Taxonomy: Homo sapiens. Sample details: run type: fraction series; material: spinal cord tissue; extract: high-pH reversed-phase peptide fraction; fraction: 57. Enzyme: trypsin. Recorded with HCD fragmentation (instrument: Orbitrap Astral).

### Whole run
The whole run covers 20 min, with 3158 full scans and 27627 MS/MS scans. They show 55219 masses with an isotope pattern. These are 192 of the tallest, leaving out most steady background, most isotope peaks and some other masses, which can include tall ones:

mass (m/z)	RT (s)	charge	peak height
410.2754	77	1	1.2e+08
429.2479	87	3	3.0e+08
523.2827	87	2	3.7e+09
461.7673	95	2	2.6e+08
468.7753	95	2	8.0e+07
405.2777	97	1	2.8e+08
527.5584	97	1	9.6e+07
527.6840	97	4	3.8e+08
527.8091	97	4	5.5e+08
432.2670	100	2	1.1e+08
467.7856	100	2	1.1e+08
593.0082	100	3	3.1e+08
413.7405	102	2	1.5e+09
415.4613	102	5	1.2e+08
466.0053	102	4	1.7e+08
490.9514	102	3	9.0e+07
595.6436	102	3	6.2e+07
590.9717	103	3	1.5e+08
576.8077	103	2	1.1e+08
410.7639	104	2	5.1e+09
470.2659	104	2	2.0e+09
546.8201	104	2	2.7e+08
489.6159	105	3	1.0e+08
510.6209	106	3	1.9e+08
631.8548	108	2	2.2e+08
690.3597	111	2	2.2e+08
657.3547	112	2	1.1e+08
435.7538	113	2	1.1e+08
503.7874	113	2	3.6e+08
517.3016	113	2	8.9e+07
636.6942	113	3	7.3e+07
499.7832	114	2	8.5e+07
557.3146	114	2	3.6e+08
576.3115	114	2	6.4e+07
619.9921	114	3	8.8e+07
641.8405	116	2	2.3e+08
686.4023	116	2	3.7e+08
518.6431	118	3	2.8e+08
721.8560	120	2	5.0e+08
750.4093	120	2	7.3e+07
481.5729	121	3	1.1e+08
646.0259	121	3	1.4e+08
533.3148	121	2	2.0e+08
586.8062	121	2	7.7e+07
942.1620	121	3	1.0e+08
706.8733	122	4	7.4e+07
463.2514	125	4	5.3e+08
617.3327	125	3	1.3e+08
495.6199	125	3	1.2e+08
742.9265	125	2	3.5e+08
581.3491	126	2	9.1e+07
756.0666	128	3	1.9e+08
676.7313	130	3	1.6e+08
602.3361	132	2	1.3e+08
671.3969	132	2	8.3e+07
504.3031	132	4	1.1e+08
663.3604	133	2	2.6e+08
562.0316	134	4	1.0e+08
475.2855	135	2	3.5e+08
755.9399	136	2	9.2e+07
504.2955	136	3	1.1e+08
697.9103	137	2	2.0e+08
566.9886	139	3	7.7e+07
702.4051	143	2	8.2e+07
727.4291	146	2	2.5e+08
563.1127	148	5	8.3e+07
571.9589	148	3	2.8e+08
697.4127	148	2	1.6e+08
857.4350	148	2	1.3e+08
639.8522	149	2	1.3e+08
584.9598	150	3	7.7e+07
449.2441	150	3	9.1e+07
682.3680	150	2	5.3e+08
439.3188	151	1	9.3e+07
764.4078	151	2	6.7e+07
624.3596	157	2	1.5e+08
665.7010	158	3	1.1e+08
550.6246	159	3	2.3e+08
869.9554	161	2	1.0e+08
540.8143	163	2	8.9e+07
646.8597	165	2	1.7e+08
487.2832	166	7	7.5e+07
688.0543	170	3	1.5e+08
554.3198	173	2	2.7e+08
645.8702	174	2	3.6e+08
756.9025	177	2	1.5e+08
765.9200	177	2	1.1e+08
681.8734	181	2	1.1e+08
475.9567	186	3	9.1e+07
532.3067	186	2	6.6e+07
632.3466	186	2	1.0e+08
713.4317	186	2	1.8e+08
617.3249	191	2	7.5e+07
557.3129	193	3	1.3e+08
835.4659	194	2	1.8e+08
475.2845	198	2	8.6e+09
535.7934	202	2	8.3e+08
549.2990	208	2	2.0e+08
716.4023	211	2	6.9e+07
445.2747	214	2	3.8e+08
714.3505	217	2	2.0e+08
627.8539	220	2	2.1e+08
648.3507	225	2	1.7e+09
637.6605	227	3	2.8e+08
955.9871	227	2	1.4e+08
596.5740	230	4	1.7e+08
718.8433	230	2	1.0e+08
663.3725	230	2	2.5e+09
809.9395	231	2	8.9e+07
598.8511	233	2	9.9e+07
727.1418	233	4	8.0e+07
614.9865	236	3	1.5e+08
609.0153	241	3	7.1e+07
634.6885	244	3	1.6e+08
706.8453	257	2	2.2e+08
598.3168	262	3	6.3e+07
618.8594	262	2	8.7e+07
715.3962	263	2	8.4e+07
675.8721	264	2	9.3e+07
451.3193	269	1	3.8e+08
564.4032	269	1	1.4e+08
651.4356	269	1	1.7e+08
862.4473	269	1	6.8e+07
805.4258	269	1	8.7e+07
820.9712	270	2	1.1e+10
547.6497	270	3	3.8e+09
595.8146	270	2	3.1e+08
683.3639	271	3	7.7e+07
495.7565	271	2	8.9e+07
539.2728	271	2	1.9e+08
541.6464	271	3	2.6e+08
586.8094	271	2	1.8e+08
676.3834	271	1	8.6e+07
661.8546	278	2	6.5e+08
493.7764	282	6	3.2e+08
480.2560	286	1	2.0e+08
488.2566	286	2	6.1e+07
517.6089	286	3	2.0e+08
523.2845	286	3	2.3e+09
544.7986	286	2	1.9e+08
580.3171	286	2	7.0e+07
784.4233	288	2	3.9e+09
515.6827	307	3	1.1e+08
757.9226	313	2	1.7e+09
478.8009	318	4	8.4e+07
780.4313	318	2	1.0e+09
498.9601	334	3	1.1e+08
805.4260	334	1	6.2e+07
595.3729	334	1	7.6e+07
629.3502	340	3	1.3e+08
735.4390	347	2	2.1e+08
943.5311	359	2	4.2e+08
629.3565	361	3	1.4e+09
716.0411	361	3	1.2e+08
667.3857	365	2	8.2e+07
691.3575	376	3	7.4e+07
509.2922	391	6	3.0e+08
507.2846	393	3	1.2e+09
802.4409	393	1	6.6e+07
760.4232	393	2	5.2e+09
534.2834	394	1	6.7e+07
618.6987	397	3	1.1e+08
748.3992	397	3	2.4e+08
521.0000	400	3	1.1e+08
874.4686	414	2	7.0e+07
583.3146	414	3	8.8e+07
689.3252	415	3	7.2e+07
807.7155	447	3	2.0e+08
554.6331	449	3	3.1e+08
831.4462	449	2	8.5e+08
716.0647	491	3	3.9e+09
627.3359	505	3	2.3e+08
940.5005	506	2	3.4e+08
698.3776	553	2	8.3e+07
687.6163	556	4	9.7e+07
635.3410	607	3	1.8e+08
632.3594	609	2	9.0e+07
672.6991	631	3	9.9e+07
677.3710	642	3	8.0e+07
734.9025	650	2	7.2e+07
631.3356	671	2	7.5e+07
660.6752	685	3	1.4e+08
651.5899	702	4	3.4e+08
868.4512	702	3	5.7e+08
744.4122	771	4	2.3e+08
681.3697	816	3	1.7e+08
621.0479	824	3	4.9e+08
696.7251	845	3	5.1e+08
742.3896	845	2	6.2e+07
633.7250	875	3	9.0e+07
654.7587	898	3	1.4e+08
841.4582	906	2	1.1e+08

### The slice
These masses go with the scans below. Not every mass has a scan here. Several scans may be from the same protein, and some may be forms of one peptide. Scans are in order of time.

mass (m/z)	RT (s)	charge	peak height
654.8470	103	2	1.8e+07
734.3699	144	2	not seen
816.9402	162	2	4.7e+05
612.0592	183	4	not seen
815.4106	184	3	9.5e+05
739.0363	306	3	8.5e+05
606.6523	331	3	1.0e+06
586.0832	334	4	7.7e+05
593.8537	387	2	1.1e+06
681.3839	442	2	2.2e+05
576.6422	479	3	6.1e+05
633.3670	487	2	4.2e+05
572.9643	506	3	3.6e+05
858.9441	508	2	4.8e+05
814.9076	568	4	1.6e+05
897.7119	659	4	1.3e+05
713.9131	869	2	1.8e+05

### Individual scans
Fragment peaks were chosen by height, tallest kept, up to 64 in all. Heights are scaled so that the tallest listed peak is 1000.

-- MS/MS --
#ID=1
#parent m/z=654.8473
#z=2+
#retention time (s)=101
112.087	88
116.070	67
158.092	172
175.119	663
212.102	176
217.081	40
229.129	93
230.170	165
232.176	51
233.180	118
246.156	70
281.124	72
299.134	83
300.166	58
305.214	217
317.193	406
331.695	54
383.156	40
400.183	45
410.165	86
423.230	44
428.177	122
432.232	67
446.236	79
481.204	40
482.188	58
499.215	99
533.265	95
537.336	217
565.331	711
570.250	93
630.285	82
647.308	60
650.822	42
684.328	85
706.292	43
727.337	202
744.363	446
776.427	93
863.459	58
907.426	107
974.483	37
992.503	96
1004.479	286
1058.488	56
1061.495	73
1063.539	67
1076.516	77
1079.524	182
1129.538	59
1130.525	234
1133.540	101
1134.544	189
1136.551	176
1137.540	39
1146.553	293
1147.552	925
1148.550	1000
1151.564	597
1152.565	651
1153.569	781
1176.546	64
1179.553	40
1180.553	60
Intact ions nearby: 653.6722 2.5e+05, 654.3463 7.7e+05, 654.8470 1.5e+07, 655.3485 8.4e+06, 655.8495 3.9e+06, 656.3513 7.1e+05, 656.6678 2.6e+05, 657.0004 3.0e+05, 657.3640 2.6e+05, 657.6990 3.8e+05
Top candidate: [+304.2071]-PYPNSEAAR (prob. 99%)
What each peak is: Imm-R-NH3 112.087, y1-NH3 158.092, y1 175.119, y2-NH3 229.129, y2 246.156, PNS-H2O internal 281.124, PNS internal 299.134, y3-NH3 300.166, cleaved tag 305.214, y3 317.193, PNSE internal 428.177, y4 446.236, PNSEA internal 499.215, y5 533.265, a2 537.336, b2 565.331, PNSEAA internal 570.250, y6-NH3 630.285, y6 647.308, y7-NH3 727.337, y7 744.363, b4 776.427, b5 863.459, y8 907.426, b6-H2O 974.483, b6 992.503, b7 1063.539

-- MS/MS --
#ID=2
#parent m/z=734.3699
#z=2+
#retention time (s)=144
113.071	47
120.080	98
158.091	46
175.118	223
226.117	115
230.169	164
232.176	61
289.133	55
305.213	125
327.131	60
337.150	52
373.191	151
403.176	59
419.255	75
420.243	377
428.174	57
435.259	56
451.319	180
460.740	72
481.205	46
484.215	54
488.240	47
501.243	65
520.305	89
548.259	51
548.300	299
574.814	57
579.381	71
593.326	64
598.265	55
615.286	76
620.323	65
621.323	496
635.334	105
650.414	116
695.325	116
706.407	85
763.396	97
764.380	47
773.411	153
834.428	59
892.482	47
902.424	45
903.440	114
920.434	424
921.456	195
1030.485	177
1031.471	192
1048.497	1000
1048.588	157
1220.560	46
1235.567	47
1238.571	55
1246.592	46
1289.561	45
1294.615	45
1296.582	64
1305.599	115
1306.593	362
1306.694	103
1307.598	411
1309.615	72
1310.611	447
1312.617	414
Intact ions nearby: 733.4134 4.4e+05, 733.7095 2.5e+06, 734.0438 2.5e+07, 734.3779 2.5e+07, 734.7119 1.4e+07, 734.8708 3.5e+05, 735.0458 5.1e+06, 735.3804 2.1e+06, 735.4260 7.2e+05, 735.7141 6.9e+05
Top candidate: [+304.2071]-DQPQFQNMR (prob. 99%)
What each peak is: Imm-F 120.080, y1-NH3 158.091, y1 175.118, y2-NH3 289.133, cleaved tag 305.213, y3-NH3 403.176, b1 420.243, QPQF internal 501.243, a2 520.305, y4 548.259, b2 548.300, PQFQN internal 615.286, y5 695.325, b4 773.411, b5-NH3 903.440, y7 920.434, y8-NH3 1031.471, y8 1048.497
Likely interfering peptide: [+304.2071]-NTDQASMPDNTAAQK[+304.2071]/3 at m/z 734.04, with y1 451.319, y2 579.381, b3 635.334, y3 650.414, b5 834.428, b6 921.456

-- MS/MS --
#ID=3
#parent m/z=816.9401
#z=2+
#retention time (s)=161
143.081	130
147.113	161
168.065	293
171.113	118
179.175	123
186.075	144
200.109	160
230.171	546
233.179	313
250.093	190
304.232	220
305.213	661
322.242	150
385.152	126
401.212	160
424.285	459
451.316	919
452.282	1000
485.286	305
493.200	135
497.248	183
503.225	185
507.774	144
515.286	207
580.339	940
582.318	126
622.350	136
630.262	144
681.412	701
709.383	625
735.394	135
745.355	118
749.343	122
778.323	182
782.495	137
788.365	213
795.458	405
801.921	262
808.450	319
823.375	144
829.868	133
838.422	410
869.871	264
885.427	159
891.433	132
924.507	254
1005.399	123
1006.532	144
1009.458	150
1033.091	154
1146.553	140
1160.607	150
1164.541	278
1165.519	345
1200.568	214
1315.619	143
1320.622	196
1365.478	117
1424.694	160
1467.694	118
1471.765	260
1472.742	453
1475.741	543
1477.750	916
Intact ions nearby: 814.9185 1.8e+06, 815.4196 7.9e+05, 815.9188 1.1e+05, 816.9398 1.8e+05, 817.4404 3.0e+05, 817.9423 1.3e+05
Top candidate: [+304.2071]-FQEENTEK[+304.2071] (prob. 99%)
What each peak is: cleaved tag 305.213, a1 424.285, y1 451.316, b1 452.282, b2 580.339, y3 681.412, b3 709.383, y4 795.458, b4 838.422, y5 924.507, b7-H2O 1164.541, b7-NH3 1165.519

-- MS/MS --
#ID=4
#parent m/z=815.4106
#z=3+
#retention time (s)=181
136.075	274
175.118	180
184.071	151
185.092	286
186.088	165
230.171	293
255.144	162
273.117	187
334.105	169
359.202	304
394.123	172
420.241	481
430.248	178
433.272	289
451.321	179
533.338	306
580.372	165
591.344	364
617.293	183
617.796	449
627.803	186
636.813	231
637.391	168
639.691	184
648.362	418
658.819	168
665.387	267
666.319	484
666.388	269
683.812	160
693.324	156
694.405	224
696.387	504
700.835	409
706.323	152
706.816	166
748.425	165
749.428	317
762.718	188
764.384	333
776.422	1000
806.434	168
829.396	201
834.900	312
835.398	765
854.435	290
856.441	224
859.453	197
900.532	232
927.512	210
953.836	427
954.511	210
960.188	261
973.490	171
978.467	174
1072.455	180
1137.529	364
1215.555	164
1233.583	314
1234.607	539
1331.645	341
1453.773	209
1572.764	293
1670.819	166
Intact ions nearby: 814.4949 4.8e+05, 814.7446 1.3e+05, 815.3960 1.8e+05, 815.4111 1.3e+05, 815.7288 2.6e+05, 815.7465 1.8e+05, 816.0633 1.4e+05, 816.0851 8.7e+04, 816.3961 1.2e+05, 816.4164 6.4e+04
Top candidate: [+304.2071]-AGASGQPPSGPPGTGNEYGVSPR (prob. 90%)
What each peak is: Imm-Y 136.075, y1 175.118, y2-NH3 255.144, SGQ internal 273.117, y3 359.202, b2 433.272, b4 591.344, y12++ 617.293, b5 648.362, a6 748.425, b6 776.422, y17++ 834.900, b7-NH3 856.441, y9 978.467, y12 1233.583

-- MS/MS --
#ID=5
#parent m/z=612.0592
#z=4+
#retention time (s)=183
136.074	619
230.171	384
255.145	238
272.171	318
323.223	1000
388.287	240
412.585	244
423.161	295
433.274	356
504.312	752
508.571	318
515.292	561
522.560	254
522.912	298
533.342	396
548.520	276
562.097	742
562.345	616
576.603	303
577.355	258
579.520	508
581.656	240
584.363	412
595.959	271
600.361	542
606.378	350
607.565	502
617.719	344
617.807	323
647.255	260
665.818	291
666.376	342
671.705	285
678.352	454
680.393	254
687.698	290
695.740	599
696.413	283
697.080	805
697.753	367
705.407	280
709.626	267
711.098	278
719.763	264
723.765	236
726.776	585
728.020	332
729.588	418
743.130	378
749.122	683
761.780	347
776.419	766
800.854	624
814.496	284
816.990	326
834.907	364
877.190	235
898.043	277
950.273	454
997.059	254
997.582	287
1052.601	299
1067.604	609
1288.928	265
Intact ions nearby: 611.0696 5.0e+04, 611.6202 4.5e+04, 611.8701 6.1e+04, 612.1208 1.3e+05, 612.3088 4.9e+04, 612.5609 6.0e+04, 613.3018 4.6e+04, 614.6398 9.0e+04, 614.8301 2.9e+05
Top candidate: [+304.2071]-AGASGQPPSGPPGTGNEYGVSPR as its M+1 isotope (prob. 90%)
What each peak is: Imm-Y 136.074, y2-NH3 255.145, y2 272.171, b2 433.274, b3 504.312, y5 515.292, y13++ 665.818, y6 678.352, b6 776.419, y17++ 834.907

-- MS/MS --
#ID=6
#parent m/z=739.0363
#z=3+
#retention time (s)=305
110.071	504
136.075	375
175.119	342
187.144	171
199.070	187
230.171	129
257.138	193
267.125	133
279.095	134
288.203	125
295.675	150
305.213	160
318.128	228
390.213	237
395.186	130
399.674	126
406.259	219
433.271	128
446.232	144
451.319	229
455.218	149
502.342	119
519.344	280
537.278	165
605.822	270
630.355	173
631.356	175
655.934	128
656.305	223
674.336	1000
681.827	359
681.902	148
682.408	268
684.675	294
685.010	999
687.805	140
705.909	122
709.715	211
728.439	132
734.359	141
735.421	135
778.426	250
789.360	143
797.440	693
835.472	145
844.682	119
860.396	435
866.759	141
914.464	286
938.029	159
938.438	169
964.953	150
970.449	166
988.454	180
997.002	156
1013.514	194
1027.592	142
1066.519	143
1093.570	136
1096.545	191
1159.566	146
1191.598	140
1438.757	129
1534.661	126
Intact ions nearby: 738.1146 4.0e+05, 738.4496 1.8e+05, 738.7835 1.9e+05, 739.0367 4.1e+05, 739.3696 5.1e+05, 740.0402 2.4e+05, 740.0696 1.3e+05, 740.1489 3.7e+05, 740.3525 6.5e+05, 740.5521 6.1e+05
Top candidate: [+304.2071]-TIYDSETLQADHFNTR (prob. 99%)
What each peak is: Imm-H 110.071, Imm-Y 136.075, y1 175.119, cleaved tag 305.213, SET internal 318.128, y3 390.213, y6++ 395.186, b1 406.259, b2 519.344, y4 537.278, y5 674.336, b3 682.408, y6 789.360, b4 797.440, y7 860.396, y8-H2O 970.449, y8 988.454, b6 1013.514, b7-H2O 1096.545

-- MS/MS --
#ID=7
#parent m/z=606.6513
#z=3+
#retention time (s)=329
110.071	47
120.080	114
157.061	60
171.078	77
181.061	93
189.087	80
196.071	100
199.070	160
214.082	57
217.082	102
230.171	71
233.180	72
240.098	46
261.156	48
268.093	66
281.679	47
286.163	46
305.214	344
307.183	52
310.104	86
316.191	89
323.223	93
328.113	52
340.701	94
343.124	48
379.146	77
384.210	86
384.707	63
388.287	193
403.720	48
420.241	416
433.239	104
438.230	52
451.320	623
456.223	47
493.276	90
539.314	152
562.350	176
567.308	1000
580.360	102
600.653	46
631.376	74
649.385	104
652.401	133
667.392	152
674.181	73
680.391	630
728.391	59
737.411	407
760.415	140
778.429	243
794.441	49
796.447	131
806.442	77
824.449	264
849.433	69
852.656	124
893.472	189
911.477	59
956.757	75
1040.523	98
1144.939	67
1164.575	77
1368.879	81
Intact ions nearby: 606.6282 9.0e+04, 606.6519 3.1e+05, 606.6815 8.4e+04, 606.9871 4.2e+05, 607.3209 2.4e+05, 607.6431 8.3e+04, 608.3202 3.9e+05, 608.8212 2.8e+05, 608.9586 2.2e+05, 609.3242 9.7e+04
Top candidate: none found

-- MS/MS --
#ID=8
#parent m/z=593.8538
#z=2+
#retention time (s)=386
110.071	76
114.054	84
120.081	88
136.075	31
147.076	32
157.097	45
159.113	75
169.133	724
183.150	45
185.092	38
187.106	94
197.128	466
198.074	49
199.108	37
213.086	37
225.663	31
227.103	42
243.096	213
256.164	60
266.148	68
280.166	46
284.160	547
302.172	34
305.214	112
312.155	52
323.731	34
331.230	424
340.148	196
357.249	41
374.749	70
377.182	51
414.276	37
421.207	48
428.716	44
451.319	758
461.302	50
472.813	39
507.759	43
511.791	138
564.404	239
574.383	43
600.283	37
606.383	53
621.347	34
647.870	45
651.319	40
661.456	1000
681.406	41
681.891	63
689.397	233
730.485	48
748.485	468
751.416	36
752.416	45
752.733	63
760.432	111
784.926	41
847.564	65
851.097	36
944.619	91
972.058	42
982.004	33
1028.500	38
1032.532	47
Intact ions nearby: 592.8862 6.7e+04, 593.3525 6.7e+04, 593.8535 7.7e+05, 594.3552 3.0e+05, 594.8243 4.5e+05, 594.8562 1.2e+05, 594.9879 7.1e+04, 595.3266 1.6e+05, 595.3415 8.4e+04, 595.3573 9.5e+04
Top candidate: [+42.0106]-AEPVSPLK[+304.2071] (prob. 99%)
What each peak is: b1 114.054, SP-CO internal 157.097, VS-CO internal 159.113, PV-CO internal 169.133, SP internal 185.092, VS internal 187.106, PV internal 197.128, EP-CO internal 199.108, EP internal 227.103, b2 243.096, PVS-H2O internal 266.148, PVS internal 284.160, cleaved tag 305.214, a3 312.155, b3 340.148, y4++ 374.749, b4-H2O 421.207, y1 451.319, y6++ 472.813, y2 564.404, y3 661.456, y4-H2O 730.485, y4 748.485, y5 847.564, y6 944.619

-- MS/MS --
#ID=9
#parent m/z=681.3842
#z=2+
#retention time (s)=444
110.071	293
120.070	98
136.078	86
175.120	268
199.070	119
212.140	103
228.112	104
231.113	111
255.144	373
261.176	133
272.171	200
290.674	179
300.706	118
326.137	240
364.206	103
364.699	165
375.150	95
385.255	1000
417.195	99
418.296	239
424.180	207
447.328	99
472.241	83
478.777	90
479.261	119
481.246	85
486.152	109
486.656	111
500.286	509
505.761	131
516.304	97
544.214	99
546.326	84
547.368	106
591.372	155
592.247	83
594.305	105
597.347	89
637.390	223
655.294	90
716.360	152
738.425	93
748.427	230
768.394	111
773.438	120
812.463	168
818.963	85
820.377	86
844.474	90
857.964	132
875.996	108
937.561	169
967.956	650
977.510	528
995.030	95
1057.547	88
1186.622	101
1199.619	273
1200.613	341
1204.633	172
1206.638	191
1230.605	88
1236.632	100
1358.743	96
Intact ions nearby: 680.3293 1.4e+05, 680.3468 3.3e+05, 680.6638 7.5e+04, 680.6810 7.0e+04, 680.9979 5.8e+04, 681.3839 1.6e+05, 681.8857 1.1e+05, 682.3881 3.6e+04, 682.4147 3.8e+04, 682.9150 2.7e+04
Top candidate: [+304.2071]-IIDTDDLPR (prob. 99%)
What each peak is: y1 175.120, y2-NH3 255.144, y2 272.171, y3 385.255, b1 418.296, y4 500.286, y6 716.360, b5-H2O 844.474, b6 977.510

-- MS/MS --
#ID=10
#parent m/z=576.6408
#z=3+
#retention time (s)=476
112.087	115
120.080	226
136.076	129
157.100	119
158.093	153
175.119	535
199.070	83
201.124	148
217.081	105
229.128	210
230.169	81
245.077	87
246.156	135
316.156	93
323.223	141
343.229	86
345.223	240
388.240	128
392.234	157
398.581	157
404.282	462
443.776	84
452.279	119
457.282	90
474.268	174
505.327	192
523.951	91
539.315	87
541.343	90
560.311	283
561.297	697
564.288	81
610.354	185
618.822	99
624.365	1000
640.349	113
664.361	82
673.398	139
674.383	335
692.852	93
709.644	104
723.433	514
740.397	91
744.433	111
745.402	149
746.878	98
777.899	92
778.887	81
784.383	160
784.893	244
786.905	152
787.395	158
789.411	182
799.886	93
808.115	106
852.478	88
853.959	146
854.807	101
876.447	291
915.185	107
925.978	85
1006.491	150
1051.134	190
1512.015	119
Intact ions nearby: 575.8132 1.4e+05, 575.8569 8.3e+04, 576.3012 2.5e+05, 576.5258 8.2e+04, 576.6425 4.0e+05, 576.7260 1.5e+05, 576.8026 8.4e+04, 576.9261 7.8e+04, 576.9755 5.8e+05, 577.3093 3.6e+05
Top candidate: [+304.2071]-VYGVESDLSEVAR (prob. 99%)
What each peak is: Imm-R-NH3 112.087, Imm-Y 136.076, y1-NH3 158.093, y1 175.119, ES-H2O internal 199.070, LS internal 201.124, ES internal 217.081, y2-NH3 229.128, y2 246.156, y3 345.223, b1 404.282, y4 474.268, y5 561.297, b3 624.365, y6 674.383, b4 723.433, y7 789.411, b5 852.478, y8 876.447

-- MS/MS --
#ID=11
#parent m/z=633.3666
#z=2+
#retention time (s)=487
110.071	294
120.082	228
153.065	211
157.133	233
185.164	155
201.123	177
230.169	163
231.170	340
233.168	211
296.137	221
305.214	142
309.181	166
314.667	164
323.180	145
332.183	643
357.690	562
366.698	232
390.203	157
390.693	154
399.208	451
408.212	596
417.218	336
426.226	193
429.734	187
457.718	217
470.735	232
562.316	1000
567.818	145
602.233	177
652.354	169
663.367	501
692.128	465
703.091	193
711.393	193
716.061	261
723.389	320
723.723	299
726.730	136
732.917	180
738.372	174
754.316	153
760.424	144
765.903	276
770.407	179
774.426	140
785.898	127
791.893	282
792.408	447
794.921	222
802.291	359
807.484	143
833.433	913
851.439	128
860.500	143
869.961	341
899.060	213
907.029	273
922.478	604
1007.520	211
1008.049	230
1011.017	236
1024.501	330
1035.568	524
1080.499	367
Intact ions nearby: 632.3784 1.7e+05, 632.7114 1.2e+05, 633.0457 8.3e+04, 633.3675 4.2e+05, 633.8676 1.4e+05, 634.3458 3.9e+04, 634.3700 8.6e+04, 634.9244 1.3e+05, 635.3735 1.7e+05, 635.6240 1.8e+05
Top candidate: [+304.2071]-EQTSTAIVL (prob. 99%)
What each peak is: y2 231.170, cleaved tag 305.214, b2 562.316, b3 663.367, b5-H2O 833.433, b5 851.439, b6 922.478, b7 1035.568

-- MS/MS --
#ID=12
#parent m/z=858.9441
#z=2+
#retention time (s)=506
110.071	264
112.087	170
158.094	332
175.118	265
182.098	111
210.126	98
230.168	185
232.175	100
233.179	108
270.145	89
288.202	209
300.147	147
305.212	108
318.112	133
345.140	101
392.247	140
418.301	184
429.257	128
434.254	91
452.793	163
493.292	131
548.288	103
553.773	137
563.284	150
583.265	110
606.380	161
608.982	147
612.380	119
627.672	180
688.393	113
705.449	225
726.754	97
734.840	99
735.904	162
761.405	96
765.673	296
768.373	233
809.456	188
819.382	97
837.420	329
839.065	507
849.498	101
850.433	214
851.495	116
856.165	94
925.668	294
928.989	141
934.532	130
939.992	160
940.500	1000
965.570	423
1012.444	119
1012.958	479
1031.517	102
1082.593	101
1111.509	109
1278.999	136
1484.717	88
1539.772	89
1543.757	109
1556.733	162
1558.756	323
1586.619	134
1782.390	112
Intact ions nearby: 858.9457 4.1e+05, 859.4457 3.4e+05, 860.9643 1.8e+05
Top candidate: [+304.2071]-STLVEDYGMELR (prob. 99%)
What each peak is: Imm-R-NH3 112.087, y1-NH3 158.094, y1 175.118, y2 288.202, cleaved tag 305.212, b1 392.247, b2 493.292, y4 548.288, b3 606.380, b4 705.449, y6 768.373, p-NH3++ 850.433, y8 1012.444, y9 1111.509

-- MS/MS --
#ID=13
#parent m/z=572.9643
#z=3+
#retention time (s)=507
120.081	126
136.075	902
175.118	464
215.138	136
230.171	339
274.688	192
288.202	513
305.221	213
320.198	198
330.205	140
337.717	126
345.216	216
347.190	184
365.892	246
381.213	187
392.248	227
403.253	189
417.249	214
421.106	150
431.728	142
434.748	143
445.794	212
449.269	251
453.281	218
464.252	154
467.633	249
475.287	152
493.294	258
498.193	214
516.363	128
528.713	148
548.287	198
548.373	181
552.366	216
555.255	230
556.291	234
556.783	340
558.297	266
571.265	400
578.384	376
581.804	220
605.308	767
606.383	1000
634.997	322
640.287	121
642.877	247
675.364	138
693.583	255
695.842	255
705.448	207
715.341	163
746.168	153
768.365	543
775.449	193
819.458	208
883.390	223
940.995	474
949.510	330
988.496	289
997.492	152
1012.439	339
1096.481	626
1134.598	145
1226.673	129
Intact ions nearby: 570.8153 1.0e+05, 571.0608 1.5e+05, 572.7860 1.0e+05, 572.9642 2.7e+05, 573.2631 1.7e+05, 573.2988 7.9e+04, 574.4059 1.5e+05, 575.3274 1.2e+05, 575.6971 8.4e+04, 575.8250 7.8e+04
Same neutral mass as scan 12, in a different charge state and at about the same time. Recurring here: that scan's b2, b3, b4, y1, y2, y4, y6 and y8.
Top candidate: [+304.2071]-STLVEDYGMELR (prob. 99%)
What each peak is: Imm-Y 136.075, y1 175.118, y2 288.202, b1 392.248, y3 417.249, b2-H2O 475.287, b2 493.294, y4 548.287, a3 578.384, y5 605.308, b3 606.383, b4 705.448, y6 768.365, y7 883.390, b6 949.510, y8 1012.439

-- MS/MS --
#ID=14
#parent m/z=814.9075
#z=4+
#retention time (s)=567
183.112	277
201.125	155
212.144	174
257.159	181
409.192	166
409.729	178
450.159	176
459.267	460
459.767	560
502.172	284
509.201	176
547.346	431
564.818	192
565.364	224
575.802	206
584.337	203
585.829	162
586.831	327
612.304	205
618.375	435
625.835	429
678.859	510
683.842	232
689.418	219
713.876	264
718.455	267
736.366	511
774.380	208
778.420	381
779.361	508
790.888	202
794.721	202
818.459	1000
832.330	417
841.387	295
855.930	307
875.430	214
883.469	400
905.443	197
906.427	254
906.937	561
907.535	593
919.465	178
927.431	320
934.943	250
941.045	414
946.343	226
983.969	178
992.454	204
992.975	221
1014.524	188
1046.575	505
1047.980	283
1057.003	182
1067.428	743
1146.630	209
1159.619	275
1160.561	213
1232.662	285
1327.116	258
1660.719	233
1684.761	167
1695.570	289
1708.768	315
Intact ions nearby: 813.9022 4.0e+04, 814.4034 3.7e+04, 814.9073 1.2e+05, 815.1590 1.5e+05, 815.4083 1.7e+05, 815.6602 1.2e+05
Top candidate: [+304.2071]-ELAAEVEVQDGPNEDGEMFMRPGK[+304.2071] (prob. 90%)
What each peak is: b2 547.346, y7++ 585.829, b3 618.375, y9++ 678.859, b4 689.418, y10++ 736.366, b5 818.459, y13++ 906.427, y14++ 934.943, y15-NH3++ 983.969, y15++ 992.454, b7 1046.575, y16-NH3++ 1047.980

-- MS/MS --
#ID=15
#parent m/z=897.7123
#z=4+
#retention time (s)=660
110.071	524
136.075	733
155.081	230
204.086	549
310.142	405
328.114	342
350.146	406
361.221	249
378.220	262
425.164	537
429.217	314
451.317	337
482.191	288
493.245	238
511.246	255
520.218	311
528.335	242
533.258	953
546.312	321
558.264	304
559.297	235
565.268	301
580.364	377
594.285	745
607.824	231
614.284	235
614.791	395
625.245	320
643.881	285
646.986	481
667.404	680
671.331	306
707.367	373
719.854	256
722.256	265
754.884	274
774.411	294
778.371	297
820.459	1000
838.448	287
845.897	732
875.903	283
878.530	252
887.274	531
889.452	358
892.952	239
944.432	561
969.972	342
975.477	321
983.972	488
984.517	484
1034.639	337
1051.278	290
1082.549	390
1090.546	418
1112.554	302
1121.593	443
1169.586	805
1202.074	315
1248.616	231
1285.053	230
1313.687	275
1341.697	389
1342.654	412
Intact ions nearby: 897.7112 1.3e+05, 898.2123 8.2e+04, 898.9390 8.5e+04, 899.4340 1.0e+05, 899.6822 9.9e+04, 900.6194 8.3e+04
Top candidate: [+304.2071]-TRDDSADYIPHDIYVIGTQEDPLSEK[+304.2071] as its M+2 isotope (prob. 90%)
What each peak is: Imm-H 110.071, Imm-Y 136.075, PHD internal 350.146, y1 451.317, b7++ 533.258, y2 580.364, b8++ 614.791, b9++ 671.331, b10++ 719.854, b4-H2O 774.411, b12++ 845.897, p-NH3++++ 892.952, b14++ 983.972, y7 1121.593

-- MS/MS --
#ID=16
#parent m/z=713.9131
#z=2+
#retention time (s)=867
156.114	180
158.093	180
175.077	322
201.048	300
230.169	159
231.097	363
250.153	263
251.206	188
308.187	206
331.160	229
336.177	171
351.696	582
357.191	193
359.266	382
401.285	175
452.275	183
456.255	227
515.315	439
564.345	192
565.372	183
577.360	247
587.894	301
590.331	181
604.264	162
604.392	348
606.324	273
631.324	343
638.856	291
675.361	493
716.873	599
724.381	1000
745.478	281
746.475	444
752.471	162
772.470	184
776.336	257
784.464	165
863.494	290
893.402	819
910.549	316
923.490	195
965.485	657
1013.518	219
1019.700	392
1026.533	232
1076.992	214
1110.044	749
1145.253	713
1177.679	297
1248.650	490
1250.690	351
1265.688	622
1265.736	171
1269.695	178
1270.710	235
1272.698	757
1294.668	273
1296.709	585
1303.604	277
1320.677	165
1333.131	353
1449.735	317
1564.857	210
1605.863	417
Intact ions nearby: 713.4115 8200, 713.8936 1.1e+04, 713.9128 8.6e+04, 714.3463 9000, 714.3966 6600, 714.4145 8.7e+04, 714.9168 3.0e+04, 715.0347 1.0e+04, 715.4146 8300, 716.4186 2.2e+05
Top candidate: [+304.2071]-WLVC[+57.0215]YLLR (prob. 90%)
What each peak is: y1-NH3 158.093, y3 401.285, y4 564.345, y5 724.381, b4 863.494, b5 1026.533

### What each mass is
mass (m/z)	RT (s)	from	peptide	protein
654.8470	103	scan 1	[+304.2071]-PYPNSEAAR	CYC1
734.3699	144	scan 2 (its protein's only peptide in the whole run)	[+304.2071]-DQPQFQNMR	RAD23A (rests on one peptide)
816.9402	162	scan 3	[+304.2071]-FQEENTEK[+304.2071]	PSMD12
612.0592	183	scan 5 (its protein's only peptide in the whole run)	[+304.2071]-AGASGQPPSGPPGTGNEYGVSPR as its M+1 isotope	JCAD (rests on one peptide)
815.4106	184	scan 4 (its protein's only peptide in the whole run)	[+304.2071]-AGASGQPPSGPPGTGNEYGVSPR	JCAD (rests on one peptide)
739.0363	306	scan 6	[+304.2071]-TIYDSETLQADHFNTR	DIP2B
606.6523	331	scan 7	unlabelled	-
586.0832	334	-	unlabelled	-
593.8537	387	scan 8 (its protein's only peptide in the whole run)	[+42.0106]-AEPVSPLK[+304.2071]	MFN1 (rests on one peptide)
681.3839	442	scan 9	[+304.2071]-IIDTDDLPR	DIP2B
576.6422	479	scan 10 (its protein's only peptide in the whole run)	[+304.2071]-VYGVESDLSEVAR	MVD (rests on one peptide)
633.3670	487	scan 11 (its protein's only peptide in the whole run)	[+304.2071]-EQTSTAIVL	TMEM176B (rests on one peptide)
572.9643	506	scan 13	[+304.2071]-STLVEDYGMELR	PSMD12
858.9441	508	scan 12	[+304.2071]-STLVEDYGMELR	PSMD12
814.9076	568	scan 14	[+304.2071]-ELAAEVEVQDGPNEDGEMFMRPGK[+304.2071]	CYC1
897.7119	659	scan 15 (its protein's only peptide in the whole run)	[+304.2071]-TRDDSADYIPHDIYVIGTQEDPLSEK[+304.2071] as its M+2 isotope	INPP5D (rests on one peptide)
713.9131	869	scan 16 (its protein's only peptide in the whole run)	[+304.2071]-WLVC[+57.0215]YLLR	ACOX3 (rests on one peptide)

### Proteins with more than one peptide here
- Scans 1 and 14: 2 peptides of Cytochrome c1, heme protein, mitochondrial (CYC1, P08574). These scans cover residues 147-170 and 178-186 of its 325 residues.
- Scans 3, 12 and 13: 2 peptides of 26S proteasome non-ATPase regulatory subunit 12 (PSMD12, O00232). These scans cover residues 214-221 and 318-329 of its 456 residues.
- Scans 6 and 9: 2 peptides of Disco-interacting protein 2 homolog B (DIP2B, Q9P265). These scans cover residues 1130-1138 and 1406-1421 of its 1576 residues.